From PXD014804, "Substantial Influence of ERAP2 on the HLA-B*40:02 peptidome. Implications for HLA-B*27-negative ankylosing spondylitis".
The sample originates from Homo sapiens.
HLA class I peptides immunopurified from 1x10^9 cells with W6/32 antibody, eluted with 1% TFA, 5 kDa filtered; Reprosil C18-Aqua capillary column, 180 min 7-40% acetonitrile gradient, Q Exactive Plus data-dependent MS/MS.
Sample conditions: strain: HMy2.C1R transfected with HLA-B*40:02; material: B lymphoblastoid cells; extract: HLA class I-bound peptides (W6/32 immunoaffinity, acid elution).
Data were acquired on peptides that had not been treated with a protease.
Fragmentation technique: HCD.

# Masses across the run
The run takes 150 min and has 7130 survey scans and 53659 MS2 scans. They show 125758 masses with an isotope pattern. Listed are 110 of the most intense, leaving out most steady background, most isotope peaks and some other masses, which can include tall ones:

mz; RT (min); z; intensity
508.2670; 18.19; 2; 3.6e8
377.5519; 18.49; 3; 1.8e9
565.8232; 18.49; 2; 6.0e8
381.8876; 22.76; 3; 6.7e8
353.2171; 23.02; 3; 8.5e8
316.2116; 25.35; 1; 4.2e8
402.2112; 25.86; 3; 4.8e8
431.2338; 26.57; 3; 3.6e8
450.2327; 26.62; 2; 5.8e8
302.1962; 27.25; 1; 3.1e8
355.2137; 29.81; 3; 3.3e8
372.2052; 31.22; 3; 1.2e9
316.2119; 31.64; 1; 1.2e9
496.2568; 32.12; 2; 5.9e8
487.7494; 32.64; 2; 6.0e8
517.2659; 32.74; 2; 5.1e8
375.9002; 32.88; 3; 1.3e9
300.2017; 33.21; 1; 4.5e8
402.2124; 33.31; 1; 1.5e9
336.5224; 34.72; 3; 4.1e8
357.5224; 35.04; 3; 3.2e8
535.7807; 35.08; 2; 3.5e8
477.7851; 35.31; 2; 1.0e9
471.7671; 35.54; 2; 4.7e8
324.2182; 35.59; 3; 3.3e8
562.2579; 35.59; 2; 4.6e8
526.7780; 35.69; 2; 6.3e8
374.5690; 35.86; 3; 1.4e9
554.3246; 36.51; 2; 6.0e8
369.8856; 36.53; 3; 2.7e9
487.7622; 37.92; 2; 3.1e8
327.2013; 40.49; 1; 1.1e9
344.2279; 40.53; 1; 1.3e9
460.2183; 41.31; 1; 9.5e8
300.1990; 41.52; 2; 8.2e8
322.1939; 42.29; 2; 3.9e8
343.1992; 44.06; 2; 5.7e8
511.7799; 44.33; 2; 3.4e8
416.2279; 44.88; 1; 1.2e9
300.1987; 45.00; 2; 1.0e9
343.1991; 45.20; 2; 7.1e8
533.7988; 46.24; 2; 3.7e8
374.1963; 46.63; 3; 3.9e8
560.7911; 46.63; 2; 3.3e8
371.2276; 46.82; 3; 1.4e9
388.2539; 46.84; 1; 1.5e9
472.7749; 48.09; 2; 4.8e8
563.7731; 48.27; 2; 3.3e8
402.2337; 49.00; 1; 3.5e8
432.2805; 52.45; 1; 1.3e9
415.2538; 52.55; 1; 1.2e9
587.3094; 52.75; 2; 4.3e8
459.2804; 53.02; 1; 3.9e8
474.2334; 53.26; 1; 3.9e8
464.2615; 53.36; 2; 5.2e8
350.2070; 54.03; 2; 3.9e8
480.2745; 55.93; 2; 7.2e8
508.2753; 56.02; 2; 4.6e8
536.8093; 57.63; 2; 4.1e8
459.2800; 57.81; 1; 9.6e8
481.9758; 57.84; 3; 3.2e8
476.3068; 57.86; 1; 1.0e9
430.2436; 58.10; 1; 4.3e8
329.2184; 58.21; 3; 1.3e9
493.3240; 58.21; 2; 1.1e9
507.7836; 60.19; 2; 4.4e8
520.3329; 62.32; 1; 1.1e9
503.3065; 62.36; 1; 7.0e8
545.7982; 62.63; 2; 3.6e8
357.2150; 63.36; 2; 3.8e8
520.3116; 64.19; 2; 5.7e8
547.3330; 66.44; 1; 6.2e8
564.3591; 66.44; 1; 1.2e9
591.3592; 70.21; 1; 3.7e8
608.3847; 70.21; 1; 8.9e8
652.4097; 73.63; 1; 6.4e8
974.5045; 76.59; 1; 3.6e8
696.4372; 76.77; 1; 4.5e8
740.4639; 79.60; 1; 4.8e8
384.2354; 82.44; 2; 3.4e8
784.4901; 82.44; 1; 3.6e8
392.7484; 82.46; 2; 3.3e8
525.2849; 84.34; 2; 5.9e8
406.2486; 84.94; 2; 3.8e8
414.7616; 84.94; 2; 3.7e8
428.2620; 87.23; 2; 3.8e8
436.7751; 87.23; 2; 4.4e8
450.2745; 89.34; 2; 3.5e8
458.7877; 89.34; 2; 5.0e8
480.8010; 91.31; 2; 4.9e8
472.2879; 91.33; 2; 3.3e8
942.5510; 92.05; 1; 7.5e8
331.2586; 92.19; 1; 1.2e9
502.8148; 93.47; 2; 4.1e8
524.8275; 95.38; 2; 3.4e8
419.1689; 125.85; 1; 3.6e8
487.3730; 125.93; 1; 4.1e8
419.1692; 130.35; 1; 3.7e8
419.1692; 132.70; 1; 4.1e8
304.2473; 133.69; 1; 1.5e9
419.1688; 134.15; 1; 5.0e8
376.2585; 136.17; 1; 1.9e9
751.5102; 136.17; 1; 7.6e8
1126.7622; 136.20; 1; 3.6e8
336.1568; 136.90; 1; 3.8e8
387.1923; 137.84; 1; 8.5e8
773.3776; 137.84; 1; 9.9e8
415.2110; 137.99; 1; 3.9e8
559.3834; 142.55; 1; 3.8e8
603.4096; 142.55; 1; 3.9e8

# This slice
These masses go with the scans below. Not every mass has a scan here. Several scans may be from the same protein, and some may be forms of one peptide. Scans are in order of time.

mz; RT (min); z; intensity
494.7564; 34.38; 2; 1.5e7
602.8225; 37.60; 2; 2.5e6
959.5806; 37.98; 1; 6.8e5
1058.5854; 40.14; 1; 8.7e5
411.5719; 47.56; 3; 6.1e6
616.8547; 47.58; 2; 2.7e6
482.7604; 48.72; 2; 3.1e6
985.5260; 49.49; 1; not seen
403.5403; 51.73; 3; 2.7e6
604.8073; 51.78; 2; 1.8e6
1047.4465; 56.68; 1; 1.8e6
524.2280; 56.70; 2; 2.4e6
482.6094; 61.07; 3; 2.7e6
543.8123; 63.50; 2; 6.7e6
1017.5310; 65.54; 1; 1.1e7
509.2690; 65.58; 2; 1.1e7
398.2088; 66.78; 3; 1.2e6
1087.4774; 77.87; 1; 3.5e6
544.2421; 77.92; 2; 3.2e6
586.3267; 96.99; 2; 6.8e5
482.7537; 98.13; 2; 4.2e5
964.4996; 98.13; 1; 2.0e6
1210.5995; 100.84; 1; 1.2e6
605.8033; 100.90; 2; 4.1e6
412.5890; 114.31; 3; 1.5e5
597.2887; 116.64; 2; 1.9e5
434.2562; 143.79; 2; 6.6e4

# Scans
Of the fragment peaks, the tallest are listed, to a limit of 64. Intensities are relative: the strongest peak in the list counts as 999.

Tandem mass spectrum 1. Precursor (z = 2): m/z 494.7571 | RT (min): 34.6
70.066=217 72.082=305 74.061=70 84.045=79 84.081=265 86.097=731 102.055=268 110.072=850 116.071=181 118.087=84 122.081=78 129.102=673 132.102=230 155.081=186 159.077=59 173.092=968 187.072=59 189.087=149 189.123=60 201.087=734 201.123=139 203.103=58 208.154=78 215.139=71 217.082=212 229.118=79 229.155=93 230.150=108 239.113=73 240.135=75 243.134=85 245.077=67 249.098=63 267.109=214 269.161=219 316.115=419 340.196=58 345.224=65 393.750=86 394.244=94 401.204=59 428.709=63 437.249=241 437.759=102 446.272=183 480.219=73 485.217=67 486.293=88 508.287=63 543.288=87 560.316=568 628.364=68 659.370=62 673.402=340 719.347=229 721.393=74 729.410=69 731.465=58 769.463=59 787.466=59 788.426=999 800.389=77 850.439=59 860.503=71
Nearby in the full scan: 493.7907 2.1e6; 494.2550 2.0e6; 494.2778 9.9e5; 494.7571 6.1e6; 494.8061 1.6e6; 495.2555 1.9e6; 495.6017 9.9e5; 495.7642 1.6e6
Ranked matches:
  AEDLNTRVA	confident, 99%
Protein: Transmembrane emp24 domain-containing protein 7 (TMED7, Q9Y3B3)
Annotation:
m/z 189.12: y2
m/z 345.22: y3
m/z 446.27: y4
m/z 560.32: y5
m/z 673.40: y6
m/z 788.43: y7
m/z 201.09: b2
m/z 316.12: b3
m/z 800.39: b7
m/z 543.29: y5-NH3
m/z 173.09: a2
m/z 201.12: internal DL-CO
m/z 217.08: internal ED-CO
m/z 229.12: internal DL
m/z 245.08: internal ED
m/z 72.08: Imm-V
m/z 74.06: Imm-T
m/z 84.05: Imm-E-H2O
m/z 86.10: Imm-L/I
m/z 102.06: Imm-E

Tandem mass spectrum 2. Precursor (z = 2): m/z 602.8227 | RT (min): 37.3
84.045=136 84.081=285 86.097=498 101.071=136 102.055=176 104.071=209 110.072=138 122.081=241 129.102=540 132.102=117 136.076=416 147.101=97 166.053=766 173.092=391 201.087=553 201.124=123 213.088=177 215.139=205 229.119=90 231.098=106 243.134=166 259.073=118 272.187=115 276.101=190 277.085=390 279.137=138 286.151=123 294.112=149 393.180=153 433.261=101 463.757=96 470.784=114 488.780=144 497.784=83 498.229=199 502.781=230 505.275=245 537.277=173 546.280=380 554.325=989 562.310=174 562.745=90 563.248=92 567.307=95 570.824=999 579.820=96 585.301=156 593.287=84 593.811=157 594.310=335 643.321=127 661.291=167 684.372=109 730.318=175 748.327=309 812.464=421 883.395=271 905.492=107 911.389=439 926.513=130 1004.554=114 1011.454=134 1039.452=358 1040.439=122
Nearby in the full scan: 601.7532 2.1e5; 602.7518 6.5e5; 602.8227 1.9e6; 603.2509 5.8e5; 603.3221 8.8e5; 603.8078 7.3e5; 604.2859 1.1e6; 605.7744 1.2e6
Ranked matches:
  AEVERVKNM[+15.9949]L	confident, 99%
Protein: Unconventional myosin-Id (MYO1D, O94832)
Annotation:
m/z 132.10: y1
m/z 279.14: y2
m/z 393.18: y3
m/z 905.49: y7
m/z 1004.55: y8
m/z 502.78: y8++
m/z 567.31: y9++
m/z 201.09: b2
m/z 585.30: b5
m/z 684.37: b6
m/z 812.46: b7
m/z 926.51: b8
m/z 463.76: b8++
m/z 537.28: b9++
m/z 215.14: y2-CH4SO
m/z 470.78: y8-CH4SO++
m/z 173.09: a2
m/z 570.82: prec-CH4SO++
m/z 593.81: prec-H2O++
m/z 594.31: prec-NH3++
m/z 84.05: Imm-E-H2O
m/z 84.08: Imm-K-NH3
m/z 86.10: Imm-L/I
m/z 102.06: Imm-E

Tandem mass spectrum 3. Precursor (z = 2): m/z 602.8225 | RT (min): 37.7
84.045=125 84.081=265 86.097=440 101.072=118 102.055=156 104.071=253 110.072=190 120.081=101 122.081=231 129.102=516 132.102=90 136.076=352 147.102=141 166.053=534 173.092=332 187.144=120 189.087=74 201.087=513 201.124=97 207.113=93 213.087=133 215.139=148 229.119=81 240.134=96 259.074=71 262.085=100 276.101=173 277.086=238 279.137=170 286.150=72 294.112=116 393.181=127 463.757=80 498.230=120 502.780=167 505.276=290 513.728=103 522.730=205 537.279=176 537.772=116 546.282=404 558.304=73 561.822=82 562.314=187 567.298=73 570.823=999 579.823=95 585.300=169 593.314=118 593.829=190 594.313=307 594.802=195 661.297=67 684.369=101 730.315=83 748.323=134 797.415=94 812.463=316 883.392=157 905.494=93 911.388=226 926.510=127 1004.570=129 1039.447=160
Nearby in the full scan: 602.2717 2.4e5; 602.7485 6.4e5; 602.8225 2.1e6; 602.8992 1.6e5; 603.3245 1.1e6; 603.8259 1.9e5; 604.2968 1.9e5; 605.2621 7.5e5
The same precursor as scan 2 and at about the same time. The peaks in common include scan 2's b9++, y1, y2, y3, y7, y8, y8++ and y9++.
Ranked matches:
  AEVERVKNM[+15.9949]L	confident, 99%
Protein: Unconventional myosin-Id (MYO1D, O94832)
Annotation:
m/z 132.10: y1
m/z 279.14: y2
m/z 393.18: y3
m/z 905.49: y7
m/z 1004.57: y8
m/z 502.78: y8++
m/z 567.30: y9++
m/z 201.09: b2
m/z 585.30: b5
m/z 684.37: b6
m/z 812.46: b7
m/z 926.51: b8
m/z 463.76: b8++
m/z 537.28: b9++
m/z 215.14: y2-CH4SO
m/z 558.30: y9-H2O++
m/z 173.09: a2
m/z 570.82: prec-CH4SO++
m/z 594.31: prec-NH3++
m/z 84.05: Imm-E-H2O
m/z 84.08: Imm-K-NH3
m/z 86.10: Imm-L/I
m/z 102.06: Imm-E

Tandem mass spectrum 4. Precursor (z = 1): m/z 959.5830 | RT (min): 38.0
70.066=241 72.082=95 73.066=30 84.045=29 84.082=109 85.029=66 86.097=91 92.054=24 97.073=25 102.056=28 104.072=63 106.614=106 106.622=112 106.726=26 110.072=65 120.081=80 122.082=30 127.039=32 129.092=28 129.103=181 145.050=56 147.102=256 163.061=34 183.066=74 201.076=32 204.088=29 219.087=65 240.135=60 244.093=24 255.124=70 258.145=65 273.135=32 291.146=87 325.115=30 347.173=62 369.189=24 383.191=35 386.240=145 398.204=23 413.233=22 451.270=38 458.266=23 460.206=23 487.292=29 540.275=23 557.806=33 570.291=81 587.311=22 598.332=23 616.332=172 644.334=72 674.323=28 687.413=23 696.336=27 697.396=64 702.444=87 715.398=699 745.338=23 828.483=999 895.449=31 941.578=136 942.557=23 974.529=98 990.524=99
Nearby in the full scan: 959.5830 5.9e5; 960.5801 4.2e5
Ranked matches:
  KEKTEVIL	probable, 90%
Protein: THO complex subunit 2 (THOC2, Q8NI27)
Annotation:
m/z 702.44: y6
m/z 258.15: b2
m/z 386.24: b3
m/z 487.29: b4
m/z 616.33: b5
m/z 715.40: b6
m/z 828.48: b7
m/z 697.40: b6-H2O
m/z 941.58: prec-H2O
m/z 942.56: prec-NH3
m/z 72.08: Imm-V
m/z 84.05: Imm-E-H2O
m/z 84.08: Imm-K-NH3
m/z 86.10: Imm-L/I
m/z 102.06: Imm-E

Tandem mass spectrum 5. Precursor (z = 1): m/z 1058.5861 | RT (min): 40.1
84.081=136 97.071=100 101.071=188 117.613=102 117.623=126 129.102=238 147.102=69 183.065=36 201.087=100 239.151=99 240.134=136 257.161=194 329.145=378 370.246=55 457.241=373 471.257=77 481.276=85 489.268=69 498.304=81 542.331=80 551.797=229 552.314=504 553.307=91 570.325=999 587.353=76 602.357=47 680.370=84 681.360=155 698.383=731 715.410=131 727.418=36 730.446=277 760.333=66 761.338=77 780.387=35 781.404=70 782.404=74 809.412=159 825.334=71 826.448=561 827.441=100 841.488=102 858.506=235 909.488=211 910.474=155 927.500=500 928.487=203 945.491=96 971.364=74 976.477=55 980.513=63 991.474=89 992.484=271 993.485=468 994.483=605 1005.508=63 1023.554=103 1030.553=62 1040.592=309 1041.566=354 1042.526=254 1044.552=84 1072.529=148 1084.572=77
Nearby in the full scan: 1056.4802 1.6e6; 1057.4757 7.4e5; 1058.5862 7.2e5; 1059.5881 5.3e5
Ranked matches:
  AEQKLQQTL	confident, 99%
Protein: Liprin-alpha-1 (PPFIA1, Q13136)
Annotation:
m/z 489.27: y4
m/z 602.36: y5
m/z 730.45: y6
m/z 858.51: y7
m/z 201.09: b2
m/z 329.15: b3
m/z 457.24: b4
m/z 570.33: b5
m/z 698.38: b6
m/z 826.45: b7
m/z 471.26: y4-H2O
m/z 552.31: b5-H2O
m/z 680.37: b6-H2O
m/z 681.36: b6-NH3
m/z 809.41: b7-NH3
m/z 909.49: b8-H2O
m/z 542.33: a5
m/z 1041.57: prec-NH3
m/z 257.16: internal QK
m/z 370.25: internal QKL
m/z 498.30: internal QKLQ
m/z 84.08: Imm-K-NH3
m/z 101.07: Imm-Q

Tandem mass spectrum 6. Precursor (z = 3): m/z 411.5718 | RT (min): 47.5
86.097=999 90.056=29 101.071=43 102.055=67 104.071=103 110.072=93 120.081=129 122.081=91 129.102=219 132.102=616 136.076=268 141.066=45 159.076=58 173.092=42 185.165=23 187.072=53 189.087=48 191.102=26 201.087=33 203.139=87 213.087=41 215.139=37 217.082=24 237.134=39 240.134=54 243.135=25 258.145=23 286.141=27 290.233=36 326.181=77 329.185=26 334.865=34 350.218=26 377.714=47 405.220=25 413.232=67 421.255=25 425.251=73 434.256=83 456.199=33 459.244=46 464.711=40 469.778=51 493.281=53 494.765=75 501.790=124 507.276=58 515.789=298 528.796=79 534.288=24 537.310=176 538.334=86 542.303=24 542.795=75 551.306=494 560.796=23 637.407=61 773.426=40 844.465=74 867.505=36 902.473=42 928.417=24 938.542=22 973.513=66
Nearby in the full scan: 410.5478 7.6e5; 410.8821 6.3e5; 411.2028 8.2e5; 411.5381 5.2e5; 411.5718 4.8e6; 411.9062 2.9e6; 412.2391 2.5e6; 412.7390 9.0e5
Ranked matches:
  KEKRPDLYAL	confident, 98%
Protein: THO complex subunit 2 (THOC2, Q8NI27)
Annotation:
m/z 132.10: y1
m/z 203.14: y2
m/z 258.15: b2
m/z 377.71: b6++
m/z 867.51: b7
m/z 434.26: b7++
m/z 515.79: b8++
m/z 551.31: b9++
m/z 240.13: b2-H2O
m/z 425.25: b7-H2O++
m/z 507.28: b8-NH3++
m/z 542.30: b9-H2O++
m/z 542.80: b9-NH3++
m/z 213.09: internal PD
m/z 86.10: Imm-L/I
m/z 102.06: Imm-E
m/z 136.08: Imm-Y

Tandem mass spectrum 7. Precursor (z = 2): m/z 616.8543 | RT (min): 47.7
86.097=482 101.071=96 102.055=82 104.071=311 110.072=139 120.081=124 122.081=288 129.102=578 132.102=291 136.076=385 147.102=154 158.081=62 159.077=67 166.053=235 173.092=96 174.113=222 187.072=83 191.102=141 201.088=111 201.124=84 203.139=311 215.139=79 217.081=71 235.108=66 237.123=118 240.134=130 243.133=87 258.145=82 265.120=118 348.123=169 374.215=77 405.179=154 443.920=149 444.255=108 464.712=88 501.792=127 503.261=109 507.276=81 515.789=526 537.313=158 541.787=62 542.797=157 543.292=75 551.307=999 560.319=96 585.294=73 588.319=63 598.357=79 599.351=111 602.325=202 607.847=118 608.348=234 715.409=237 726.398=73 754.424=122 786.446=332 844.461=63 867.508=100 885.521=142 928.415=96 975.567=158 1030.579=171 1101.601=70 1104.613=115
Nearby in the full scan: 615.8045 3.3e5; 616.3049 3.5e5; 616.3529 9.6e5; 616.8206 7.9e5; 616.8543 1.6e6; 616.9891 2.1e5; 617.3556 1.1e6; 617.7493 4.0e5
Same neutral mass as scan 6, in a different charge state and at about the same time. Shared peaks include scan 6's b2, b7, b8++, b9++, y1 and y2.
Ranked matches:
  KEKRPDLYAL	confident, 99%
Protein: THO complex subunit 2 (THOC2, Q8NI27)
Annotation:
m/z 132.10: y1
m/z 203.14: y2
m/z 975.57: y8
m/z 1104.61: y9
m/z 258.15: b2
m/z 754.42: b6
m/z 867.51: b7
m/z 1030.58: b8
m/z 515.79: b8++
m/z 1101.60: b9
m/z 551.31: b9++
m/z 240.13: b2-H2O
m/z 507.28: b8-NH3++
m/z 542.80: b9-NH3++
m/z 607.85: prec-H2O++
m/z 608.35: prec-NH3++
m/z 235.11: internal YA
m/z 86.10: Imm-L/I
m/z 102.06: Imm-E
m/z 136.08: Imm-Y

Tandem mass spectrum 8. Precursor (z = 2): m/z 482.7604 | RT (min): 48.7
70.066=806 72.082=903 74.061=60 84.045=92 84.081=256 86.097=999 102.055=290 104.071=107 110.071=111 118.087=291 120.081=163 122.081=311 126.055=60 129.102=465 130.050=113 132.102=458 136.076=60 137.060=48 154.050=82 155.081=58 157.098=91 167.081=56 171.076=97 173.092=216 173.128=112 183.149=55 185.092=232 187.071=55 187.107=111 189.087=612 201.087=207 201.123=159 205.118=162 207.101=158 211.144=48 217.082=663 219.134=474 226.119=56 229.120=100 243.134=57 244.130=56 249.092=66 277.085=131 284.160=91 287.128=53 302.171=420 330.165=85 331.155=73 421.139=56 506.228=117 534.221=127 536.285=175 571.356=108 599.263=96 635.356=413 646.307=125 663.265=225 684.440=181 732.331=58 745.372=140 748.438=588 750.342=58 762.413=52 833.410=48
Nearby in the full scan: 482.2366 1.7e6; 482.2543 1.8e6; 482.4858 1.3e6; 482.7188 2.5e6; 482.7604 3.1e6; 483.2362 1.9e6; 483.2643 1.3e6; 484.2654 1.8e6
Ranked matches:
  SEIVRTM[+15.9949]L	probable, 85%
  SEIIRM[+15.9949]SL	unlikely, 10%
More than one sequence is compatible with the scan.
Protein: DNA-directed RNA polymerase III subunit RPC3 (POLR3C, Q9BUI4)
Annotation (first sequence):
m/z 132.10: y1
m/z 536.29: y4
m/z 635.36: y5
m/z 748.44: y6
m/z 217.08: b2
m/z 330.17: b3
m/z 833.41: b7
m/z 571.36: y5-CH4SO
m/z 684.44: y6-CH4SO
m/z 189.09: a2
m/z 302.17: a3
m/z 243.13: internal EI
m/z 249.09: internal TM[+15.9949]
m/z 72.08: Imm-V
m/z 74.06: Imm-T
m/z 84.05: Imm-E-H2O
m/z 86.10: Imm-L/I
m/z 102.06: Imm-E

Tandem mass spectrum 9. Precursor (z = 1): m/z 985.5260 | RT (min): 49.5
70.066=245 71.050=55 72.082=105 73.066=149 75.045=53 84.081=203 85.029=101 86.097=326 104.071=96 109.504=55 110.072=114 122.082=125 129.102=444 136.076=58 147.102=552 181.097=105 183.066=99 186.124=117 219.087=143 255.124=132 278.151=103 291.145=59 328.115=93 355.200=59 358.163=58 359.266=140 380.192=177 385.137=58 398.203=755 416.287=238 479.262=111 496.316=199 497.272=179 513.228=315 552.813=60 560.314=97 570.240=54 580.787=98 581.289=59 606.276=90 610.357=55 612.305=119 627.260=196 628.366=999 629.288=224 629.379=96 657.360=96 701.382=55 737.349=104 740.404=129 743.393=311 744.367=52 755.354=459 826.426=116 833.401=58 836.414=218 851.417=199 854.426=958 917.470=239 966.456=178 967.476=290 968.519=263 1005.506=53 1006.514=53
Ranked matches:
  LEDPDGKVL	probable, 90%
Protein: Transmembrane emp24 domain-containing protein 7 (TMED7, Q9Y3B3)
Annotation:
m/z 359.27: y3
m/z 416.29: y4
m/z 628.37: y6
m/z 743.39: y7
m/z 358.16: b3
m/z 570.24: b5
m/z 627.26: b6
m/z 755.35: b7
m/z 854.43: b8
m/z 610.36: y6-H2O
m/z 737.35: b7-H2O
m/z 836.41: b8-H2O
m/z 826.43: a8
m/z 328.12: internal DPD
m/z 385.14: internal DPDG
m/z 398.20: internal PDGK
m/z 497.27: internal PDGKV
m/z 70.07: Imm-P
m/z 72.08: Imm-V
m/z 84.08: Imm-K-NH3
m/z 86.10: Imm-L/I

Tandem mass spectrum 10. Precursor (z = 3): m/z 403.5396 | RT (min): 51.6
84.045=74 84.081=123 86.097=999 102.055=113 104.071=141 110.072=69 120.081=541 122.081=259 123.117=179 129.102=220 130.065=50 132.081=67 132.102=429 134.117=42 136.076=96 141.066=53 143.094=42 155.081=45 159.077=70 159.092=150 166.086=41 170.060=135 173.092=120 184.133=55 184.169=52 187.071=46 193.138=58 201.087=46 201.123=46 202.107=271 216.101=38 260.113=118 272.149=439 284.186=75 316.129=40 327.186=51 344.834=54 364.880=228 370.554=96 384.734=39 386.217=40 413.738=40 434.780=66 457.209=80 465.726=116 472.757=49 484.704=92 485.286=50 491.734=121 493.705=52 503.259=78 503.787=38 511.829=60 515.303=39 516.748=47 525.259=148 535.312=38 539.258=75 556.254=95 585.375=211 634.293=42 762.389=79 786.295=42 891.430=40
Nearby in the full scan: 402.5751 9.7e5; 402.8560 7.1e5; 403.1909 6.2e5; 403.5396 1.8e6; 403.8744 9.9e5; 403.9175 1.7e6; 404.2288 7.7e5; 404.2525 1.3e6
Ranked matches:
  WEKSGRGEFL	likely, 80%
Protein: THO complex subunit 2 (THOC2, Q8NI27), if the peptide is right
Annotation:
m/z 132.10: y1
m/z 316.13: b2
m/z 465.73: b8++
m/z 539.26: b9++
m/z 503.26: y9-NH3++
m/z 457.21: b8-NH3++
m/z 84.05: Imm-E-H2O
m/z 84.08: Imm-K-NH3
m/z 86.10: Imm-L/I
m/z 102.06: Imm-E
m/z 120.08: Imm-F
m/z 159.09: Imm-W

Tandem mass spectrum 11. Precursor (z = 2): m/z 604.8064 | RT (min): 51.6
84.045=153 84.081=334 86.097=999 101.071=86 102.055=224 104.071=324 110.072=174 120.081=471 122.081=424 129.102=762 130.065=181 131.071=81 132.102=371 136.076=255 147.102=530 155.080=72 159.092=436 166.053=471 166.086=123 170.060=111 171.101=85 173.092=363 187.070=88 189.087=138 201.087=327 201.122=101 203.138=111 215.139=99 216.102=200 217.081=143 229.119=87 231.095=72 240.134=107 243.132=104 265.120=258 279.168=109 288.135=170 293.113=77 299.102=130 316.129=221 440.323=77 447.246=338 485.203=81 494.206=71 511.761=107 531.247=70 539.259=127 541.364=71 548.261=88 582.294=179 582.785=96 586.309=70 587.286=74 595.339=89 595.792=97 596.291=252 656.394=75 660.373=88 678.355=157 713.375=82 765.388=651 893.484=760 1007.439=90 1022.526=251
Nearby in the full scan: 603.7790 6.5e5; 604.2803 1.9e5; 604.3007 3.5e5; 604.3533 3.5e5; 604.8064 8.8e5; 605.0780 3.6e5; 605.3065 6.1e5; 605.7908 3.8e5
Ranked matches:
  WEKSGRGEFL	confident, 99%
Protein: THO complex subunit 2 (THOC2, Q8NI27)
Annotation:
m/z 132.10: y1
m/z 279.17: y2
m/z 678.36: y6
m/z 765.39: y7
m/z 893.48: y8
m/z 447.25: y8++
m/z 1022.53: y9
m/z 316.13: b2
m/z 539.26: b9++
m/z 288.14: a2
m/z 596.29: prec-NH3++
m/z 187.07: internal GE
m/z 84.05: Imm-E-H2O
m/z 84.08: Imm-K-NH3
m/z 86.10: Imm-L/I
m/z 102.06: Imm-E
m/z 120.08: Imm-F
m/z 159.09: Imm-W

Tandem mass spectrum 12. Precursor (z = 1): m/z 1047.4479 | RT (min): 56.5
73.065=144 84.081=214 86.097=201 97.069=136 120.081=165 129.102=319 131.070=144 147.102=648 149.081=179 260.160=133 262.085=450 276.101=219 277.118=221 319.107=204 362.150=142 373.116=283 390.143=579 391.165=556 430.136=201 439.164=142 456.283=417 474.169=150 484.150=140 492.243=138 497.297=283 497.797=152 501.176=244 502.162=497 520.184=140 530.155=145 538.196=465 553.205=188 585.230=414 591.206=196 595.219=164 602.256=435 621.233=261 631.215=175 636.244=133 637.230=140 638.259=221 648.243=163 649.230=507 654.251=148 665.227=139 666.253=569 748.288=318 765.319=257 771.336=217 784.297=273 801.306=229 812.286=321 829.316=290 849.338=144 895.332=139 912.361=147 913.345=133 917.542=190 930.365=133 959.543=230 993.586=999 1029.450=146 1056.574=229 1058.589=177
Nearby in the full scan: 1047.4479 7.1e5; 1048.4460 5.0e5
Ranked matches:
  FENM[+15.9949]GAYTV	confident, 99%
Protein: Ornithine decarboxylase (ODC1, P11926)
Annotation:
m/z 771.34: y7
m/z 277.12: b2
m/z 391.17: b3
m/z 538.20: b4
m/z 595.22: b5
m/z 666.25: b6
m/z 829.32: b7
m/z 930.37: b8
m/z 492.24: y5-H2O
m/z 520.18: b4-H2O
m/z 602.26: b6-CH4SO
m/z 648.24: b6-H2O
m/z 649.23: b6-NH3
m/z 765.32: b7-CH4SO
m/z 812.29: b7-NH3
m/z 912.36: b8-H2O
m/z 913.35: b8-NH3
m/z 638.26: a6
m/z 276.10: internal M[+15.9949]GA
m/z 319.11: internal NM[+15.9949]G
m/z 390.14: internal NM[+15.9949]GA
m/z 439.16: internal M[+15.9949]GAY
m/z 120.08: Imm-F

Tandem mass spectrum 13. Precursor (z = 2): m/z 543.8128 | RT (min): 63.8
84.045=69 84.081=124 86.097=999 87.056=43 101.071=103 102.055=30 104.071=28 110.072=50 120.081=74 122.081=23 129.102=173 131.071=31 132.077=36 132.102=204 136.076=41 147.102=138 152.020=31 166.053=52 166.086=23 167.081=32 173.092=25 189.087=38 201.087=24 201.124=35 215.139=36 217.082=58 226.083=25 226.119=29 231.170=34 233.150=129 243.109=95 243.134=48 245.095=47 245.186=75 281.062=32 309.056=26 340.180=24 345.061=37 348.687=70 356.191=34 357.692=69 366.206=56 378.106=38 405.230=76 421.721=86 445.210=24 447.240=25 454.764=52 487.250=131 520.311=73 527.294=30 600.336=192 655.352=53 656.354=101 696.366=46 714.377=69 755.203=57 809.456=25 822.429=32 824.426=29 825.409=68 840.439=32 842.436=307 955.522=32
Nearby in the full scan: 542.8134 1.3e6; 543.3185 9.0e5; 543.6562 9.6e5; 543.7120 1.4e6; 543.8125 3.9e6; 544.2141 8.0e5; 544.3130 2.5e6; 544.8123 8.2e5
Ranked matches:
  KESAAINQIL	confident, 99%
Protein: Lymphoid enhancer-binding factor 1 (LEF1, Q9UJU2) (or a close relative)
Annotation:
m/z 132.10: y1
m/z 245.19: y2
m/z 487.25: b5
m/z 600.34: b6
m/z 714.38: b7
m/z 357.69: b7++
m/z 842.44: b8
m/z 421.72: b8++
m/z 955.52: b9
m/z 696.37: b7-H2O
m/z 348.69: b7-H2O++
m/z 824.43: b8-H2O
m/z 825.41: b8-NH3
m/z 189.09: internal ES-CO
m/z 217.08: internal ES
m/z 243.11: internal NQ
m/z 356.19: internal INQ
m/z 84.05: Imm-E-H2O
m/z 84.08: Imm-K-NH3
m/z 86.10: Imm-L/I
m/z 87.06: Imm-N
m/z 101.07: Imm-Q
m/z 102.06: Imm-E

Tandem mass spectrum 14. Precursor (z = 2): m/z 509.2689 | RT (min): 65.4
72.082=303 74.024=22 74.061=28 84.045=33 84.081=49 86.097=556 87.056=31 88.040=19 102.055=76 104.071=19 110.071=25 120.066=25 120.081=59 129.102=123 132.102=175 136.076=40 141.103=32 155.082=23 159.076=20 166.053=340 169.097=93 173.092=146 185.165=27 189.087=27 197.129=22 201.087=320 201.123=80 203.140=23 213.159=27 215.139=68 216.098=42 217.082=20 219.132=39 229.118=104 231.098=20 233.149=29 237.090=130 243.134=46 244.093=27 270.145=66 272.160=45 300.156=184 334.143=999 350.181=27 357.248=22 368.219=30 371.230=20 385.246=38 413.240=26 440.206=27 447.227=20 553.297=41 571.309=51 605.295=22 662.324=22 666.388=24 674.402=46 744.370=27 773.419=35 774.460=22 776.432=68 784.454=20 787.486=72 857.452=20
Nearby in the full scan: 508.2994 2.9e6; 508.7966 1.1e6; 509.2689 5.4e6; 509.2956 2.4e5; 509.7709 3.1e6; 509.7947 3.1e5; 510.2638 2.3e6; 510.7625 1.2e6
Ranked matches:
  AEVLTGIPAM[+15.9949]	confident, 99%
Protein: Interleukin-1 receptor-associated kinase-like 2 (IRAK2, O43187)
Annotation:
m/z 166.05: y1
m/z 237.09: y2
m/z 334.14: y3
m/z 447.23: y4
m/z 605.30: y6
m/z 201.09: b2
m/z 300.16: b3
m/z 413.24: b4
m/z 571.31: b6
m/z 270.15: y3-CH4SO
m/z 553.30: b6-H2O
m/z 666.39: b7-H2O
m/z 173.09: a2
m/z 272.16: a3
m/z 385.25: a4
m/z 141.10: internal PA-CO
m/z 159.08: internal TG
m/z 169.10: internal PA
m/z 185.17: internal VL-CO
m/z 197.13: internal LT-H2O
m/z 201.12: internal EV-CO
m/z 213.16: internal VL
m/z 215.14: internal LT
m/z 229.12: internal EV
m/z 371.23: internal VLTG
m/z 72.08: Imm-V
m/z 74.06: Imm-T
m/z 84.05: Imm-E-H2O
m/z 86.10: Imm-L/I
m/z 102.06: Imm-E

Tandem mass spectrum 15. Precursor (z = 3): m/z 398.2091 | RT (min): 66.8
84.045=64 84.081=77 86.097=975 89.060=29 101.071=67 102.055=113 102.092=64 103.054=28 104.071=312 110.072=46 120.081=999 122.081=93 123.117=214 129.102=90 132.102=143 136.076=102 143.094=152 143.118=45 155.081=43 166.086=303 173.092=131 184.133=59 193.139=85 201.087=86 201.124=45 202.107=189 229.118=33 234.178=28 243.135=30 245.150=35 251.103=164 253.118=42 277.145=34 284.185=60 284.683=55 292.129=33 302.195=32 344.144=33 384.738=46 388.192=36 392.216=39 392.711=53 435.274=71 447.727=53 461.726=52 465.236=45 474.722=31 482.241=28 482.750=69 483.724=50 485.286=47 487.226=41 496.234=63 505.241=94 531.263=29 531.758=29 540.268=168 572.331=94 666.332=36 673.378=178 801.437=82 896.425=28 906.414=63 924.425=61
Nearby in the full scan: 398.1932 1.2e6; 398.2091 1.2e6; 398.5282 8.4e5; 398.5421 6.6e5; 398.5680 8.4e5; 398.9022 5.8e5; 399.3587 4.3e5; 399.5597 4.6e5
Ranked matches:
  IDYQTHFRL	confident, 99%
Protein: Transmembrane emp24 domain-containing protein 7 (TMED7, Q9Y3B3)
Annotation:
m/z 132.10: y1
m/z 435.27: y3
m/z 572.33: y4
m/z 673.38: y5
m/z 801.44: y6
m/z 482.75: y7++
m/z 540.27: y8++
m/z 229.12: b2
m/z 531.26: b8++
m/z 392.22: y6-H2O++
m/z 392.71: y6-NH3++
m/z 531.76: y8-NH3++
m/z 201.12: a2
m/z 292.13: internal YQ
m/z 84.05: Imm-Q-NH3
m/z 86.10: Imm-L/I
m/z 101.07: Imm-Q
m/z 110.07: Imm-H
m/z 120.08: Imm-F
m/z 136.08: Imm-Y

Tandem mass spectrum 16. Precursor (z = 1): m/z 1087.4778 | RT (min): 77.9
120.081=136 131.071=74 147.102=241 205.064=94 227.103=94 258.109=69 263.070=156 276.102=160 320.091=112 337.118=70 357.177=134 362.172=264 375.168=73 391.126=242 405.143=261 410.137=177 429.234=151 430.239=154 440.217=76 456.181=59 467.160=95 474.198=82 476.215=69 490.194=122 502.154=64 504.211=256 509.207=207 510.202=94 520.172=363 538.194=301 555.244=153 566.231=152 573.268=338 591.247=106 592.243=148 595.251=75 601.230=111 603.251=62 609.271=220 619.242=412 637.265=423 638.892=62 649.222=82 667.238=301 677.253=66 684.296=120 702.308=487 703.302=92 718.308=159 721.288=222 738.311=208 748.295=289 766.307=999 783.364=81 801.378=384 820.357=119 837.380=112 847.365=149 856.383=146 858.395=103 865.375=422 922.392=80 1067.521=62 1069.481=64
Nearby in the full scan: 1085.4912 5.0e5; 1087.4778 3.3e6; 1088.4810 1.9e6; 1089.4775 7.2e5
Ranked matches:
  VFDM[+15.9949]GAEVGF	confident, 99%
Protein: Ornithine decarboxylase (ODC1, P11926)
Annotation:
m/z 362.17: b3
m/z 509.21: b4
m/z 566.23: b5
m/z 637.27: b6
m/z 766.31: b7
m/z 865.38: b8
m/z 922.39: b9
m/z 573.27: b6-CH4SO
m/z 702.31: b7-CH4SO
m/z 748.30: b7-H2O
m/z 801.38: b8-CH4SO
m/z 847.37: b8-H2O
m/z 858.40: b9-CH4SO
m/z 609.27: a6
m/z 738.31: a7
m/z 837.38: a8
m/z 258.11: internal GAE
m/z 276.10: internal M[+15.9949]GA
m/z 320.09: internal DM[+15.9949]G
m/z 357.18: internal GAEV
m/z 391.13: internal DM[+15.9949]GA
m/z 405.14: internal M[+15.9949]GAE
m/z 410.14: internal FDM[+15.9949]
m/z 467.16: internal FDM[+15.9949]G
m/z 120.08: Imm-F

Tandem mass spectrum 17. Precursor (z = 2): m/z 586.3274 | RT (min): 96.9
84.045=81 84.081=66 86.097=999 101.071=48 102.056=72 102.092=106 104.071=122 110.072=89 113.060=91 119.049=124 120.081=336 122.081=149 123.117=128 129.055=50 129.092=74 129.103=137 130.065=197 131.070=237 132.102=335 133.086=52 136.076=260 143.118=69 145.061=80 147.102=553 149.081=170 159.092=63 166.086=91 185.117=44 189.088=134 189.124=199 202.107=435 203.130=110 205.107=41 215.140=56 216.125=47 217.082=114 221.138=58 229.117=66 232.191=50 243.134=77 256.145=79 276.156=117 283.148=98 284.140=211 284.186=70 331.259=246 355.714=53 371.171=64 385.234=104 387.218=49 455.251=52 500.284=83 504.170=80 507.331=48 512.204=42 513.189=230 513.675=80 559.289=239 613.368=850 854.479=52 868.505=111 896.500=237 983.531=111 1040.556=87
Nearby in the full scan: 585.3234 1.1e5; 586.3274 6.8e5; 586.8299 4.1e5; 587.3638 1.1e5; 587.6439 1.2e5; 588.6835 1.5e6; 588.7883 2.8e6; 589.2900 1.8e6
Ranked matches:
  RETLLPWSGL	probable, 95%
Protein: Interleukin-1 receptor-associated kinase-like 2 (IRAK2, O43187)
Annotation:
m/z 132.10: y1
m/z 189.12: y2
m/z 276.16: y3
m/z 559.29: y5
m/z 500.28: b4
m/z 613.37: b5
m/z 355.71: b6++
m/z 896.50: b7
m/z 983.53: b8
m/z 1040.56: b9
m/z 868.51: a7
m/z 371.17: internal PWS
m/z 84.05: Imm-E-H2O
m/z 86.10: Imm-L/I
m/z 102.06: Imm-E
m/z 159.09: Imm-W

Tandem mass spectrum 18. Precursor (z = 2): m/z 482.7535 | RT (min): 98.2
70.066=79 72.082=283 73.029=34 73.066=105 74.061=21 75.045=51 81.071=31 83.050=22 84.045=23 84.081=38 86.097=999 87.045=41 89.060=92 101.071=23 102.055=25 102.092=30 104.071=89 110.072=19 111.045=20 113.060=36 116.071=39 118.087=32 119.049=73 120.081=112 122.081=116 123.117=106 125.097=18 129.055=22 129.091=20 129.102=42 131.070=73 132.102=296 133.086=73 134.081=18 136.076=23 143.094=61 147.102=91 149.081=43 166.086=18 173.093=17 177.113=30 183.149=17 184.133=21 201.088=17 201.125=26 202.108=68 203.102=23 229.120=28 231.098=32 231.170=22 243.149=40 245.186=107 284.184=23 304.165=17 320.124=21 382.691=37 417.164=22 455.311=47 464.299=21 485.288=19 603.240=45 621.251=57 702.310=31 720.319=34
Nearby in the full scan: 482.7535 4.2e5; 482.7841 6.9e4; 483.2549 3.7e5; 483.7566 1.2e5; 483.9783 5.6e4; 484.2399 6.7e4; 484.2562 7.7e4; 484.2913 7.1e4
Ranked matches:
  TEADGFVLL	confident, 99%
Protein: UBAP1-MVB12-associated (UMA)-domain containing protein 1 (UMAD1, C9J7I0)
Annotation:
m/z 132.10: y1
m/z 245.19: y2
m/z 231.10: b2
m/z 417.16: b4
m/z 621.25: b6
m/z 720.32: b7
m/z 603.24: b6-H2O
m/z 702.31: b7-H2O
m/z 74.06: a1
m/z 203.10: a2
m/z 173.09: internal EA-CO
m/z 201.09: internal EA
m/z 304.17: internal GFV
m/z 320.12: internal DGF
m/z 72.08: Imm-V
m/z 84.05: Imm-E-H2O
m/z 86.10: Imm-L/I
m/z 102.06: Imm-E
m/z 120.08: Imm-F

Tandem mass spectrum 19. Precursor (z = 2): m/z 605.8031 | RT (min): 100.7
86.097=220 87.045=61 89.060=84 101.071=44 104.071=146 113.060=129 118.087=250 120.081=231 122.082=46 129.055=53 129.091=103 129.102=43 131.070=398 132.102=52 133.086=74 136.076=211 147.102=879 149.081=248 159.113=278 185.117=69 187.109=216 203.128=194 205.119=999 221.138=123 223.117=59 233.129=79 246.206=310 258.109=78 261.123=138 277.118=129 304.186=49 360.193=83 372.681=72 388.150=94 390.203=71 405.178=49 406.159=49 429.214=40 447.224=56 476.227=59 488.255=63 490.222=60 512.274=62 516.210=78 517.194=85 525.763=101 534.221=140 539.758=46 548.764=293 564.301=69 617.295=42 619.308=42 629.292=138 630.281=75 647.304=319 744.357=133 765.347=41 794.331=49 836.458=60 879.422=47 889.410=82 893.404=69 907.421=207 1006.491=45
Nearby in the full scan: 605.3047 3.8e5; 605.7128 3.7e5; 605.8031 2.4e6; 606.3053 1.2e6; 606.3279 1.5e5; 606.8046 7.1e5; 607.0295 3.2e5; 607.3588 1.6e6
Ranked matches:
  QEFELPYVSV	confident, 99%
Protein: Sorting nexin-17 (SNX17, Q15036)
Annotation:
m/z 118.09: y1
m/z 205.12: y2
m/z 304.19: y3
m/z 564.30: y5
m/z 258.11: b2
m/z 405.18: b3
m/z 534.22: b4
m/z 647.30: b5
m/z 744.36: b6
m/z 907.42: b7
m/z 1006.49: b8
m/z 187.11: y2-H2O
m/z 388.15: b3-NH3
m/z 516.21: b4-H2O
m/z 517.19: b4-NH3
m/z 629.29: b5-H2O
m/z 630.28: b5-NH3
m/z 889.41: b7-H2O
m/z 101.07: a1
m/z 619.31: a5
m/z 879.42: a7
m/z 233.13: internal PY-CO
m/z 261.12: internal PY
m/z 277.12: internal EF
m/z 360.19: internal PYV
m/z 390.20: internal FEL
m/z 406.16: internal EFE
m/z 447.22: internal PYVS
m/z 86.10: Imm-L/I
m/z 120.08: Imm-F
m/z 136.08: Imm-Y

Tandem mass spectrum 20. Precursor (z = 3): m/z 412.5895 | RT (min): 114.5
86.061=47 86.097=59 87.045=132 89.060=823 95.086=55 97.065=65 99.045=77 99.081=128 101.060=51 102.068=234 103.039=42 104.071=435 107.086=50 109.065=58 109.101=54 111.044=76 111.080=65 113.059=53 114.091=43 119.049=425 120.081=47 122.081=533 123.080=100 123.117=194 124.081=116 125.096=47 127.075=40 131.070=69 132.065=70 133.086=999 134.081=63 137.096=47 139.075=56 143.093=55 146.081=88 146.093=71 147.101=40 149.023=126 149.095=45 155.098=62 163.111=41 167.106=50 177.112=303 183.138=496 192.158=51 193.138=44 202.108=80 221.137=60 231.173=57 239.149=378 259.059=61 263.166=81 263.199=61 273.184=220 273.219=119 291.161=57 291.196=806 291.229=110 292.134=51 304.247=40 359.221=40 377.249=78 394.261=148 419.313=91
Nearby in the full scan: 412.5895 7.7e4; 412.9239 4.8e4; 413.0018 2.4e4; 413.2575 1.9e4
Ranked matches: not identified

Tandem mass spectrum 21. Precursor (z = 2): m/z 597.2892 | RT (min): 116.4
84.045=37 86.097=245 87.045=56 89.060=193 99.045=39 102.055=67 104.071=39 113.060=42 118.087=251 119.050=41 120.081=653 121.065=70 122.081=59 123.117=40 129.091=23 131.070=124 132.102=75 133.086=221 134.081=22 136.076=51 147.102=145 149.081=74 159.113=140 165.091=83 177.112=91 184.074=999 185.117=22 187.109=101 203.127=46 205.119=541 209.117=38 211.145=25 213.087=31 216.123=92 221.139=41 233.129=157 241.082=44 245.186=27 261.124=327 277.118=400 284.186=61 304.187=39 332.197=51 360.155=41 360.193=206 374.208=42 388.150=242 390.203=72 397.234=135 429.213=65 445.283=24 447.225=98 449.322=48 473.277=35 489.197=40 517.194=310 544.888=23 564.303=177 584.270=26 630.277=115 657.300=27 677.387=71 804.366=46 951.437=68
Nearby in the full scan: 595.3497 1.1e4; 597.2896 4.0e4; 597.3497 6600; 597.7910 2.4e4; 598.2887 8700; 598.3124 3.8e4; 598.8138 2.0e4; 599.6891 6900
Relative to scan 19, this peptide measures about 17.03 Da lighter. Recurring here: that scan's y1, y2, y3 and y5. Shifted by that mass: that scan's b2 to 241.08, b3 to 388.15, b4 to 517.19, b5 to 630.28.
Ranked matches:
  [-17.0265]-QEFELPYVSV	confident, 99%
Protein: Sorting nexin-17 (SNX17, Q15036)
Annotation:
m/z 118.09: y1
m/z 205.12: y2
m/z 304.19: y3
m/z 564.30: y5
m/z 677.39: y6
m/z 241.08: b2
m/z 388.15: b3
m/z 517.19: b4
m/z 630.28: b5
m/z 187.11: y2-H2O
m/z 84.05: a1
m/z 213.09: a2
m/z 360.16: a3
m/z 489.20: a4
m/z 360.19: internal PYV
m/z 374.21: internal LPY
m/z 390.20: internal FEL
m/z 447.23: internal PYVS
m/z 473.28: internal LPYV
m/z 86.10: Imm-L/I
m/z 102.06: Imm-E
m/z 120.08: Imm-F
m/z 136.08: Imm-Y

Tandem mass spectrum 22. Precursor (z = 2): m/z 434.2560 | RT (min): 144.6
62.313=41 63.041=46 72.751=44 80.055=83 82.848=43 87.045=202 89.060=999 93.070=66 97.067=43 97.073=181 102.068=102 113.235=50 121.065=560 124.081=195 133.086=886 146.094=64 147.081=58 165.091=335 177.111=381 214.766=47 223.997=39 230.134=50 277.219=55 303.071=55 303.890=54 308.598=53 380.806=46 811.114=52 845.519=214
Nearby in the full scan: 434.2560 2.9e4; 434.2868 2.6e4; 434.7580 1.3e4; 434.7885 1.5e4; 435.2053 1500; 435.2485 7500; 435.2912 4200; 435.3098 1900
Ranked matches: no reliable match

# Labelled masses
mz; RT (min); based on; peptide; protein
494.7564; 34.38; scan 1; AEDLNTRVA; TMED7
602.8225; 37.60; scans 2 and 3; AEVERVKNM[+15.9949]L; MYO1D
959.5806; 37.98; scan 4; KEKTEVIL; THOC2
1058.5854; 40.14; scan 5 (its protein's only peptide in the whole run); AEQKLQQTL; PPFIA1 (rests on one peptide)
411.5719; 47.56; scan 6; KEKRPDLYAL; THOC2
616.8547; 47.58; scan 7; KEKRPDLYAL; THOC2
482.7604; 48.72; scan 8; SEIVRTM[+15.9949]L; POLR3C
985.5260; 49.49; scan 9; LEDPDGKVL; TMED7
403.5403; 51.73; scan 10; WEKSGRGEFL (uncertain); THOC2, if the peptide is right
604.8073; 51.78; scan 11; WEKSGRGEFL; THOC2
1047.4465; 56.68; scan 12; FENM[+15.9949]GAYTV; ODC1
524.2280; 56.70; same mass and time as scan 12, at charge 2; FENM[+15.9949]GAYTV; ODC1
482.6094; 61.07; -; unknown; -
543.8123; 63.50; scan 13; KESAAINQIL; LEF1 (or a close relative)
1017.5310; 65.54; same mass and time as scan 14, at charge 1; AEVLTGIPAM[+15.9949]; IRAK2
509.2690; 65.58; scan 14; AEVLTGIPAM[+15.9949]; IRAK2
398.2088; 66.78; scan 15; IDYQTHFRL; TMED7
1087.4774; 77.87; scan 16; VFDM[+15.9949]GAEVGF; ODC1
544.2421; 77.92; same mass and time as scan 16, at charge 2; VFDM[+15.9949]GAEVGF; ODC1
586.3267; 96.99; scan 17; RETLLPWSGL; IRAK2
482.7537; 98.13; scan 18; TEADGFVLL; UMAD1
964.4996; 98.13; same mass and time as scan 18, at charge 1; TEADGFVLL; UMAD1
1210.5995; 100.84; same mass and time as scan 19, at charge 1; QEFELPYVSV; SNX17
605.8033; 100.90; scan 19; QEFELPYVSV; SNX17
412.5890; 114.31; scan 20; unknown; -
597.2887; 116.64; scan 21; [-17.0265]-QEFELPYVSV; SNX17
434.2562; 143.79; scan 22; unknown; -

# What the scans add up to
- Scans 1, 9 and 15: 3 peptides of Transmembrane emp24 domain-containing protein 7 (TMED7, Q9Y3B3). These scans cover residues 77-85, 162-170 and 179-187 of its 224 residues.
- Scans 4, 6, 7 and 11: 3 peptides of THO complex subunit 2 (THOC2, Q8NI27). These scans cover residues 16-25, 473-480 and 1156-1165 of its 1593 residues. Scan 10 may belong here too.
- Scans 12 and 16: 2 peptides of Ornithine decarboxylase (ODC1, P11926). These scans cover residues 218-227 and 383-391 of its 461 residues.
- Scans 14 and 17: 2 peptides of Interleukin-1 receptor-associated kinase-like 2 (IRAK2, O43187). These scans cover residues 406-415 and 506-515 of its 625 residues.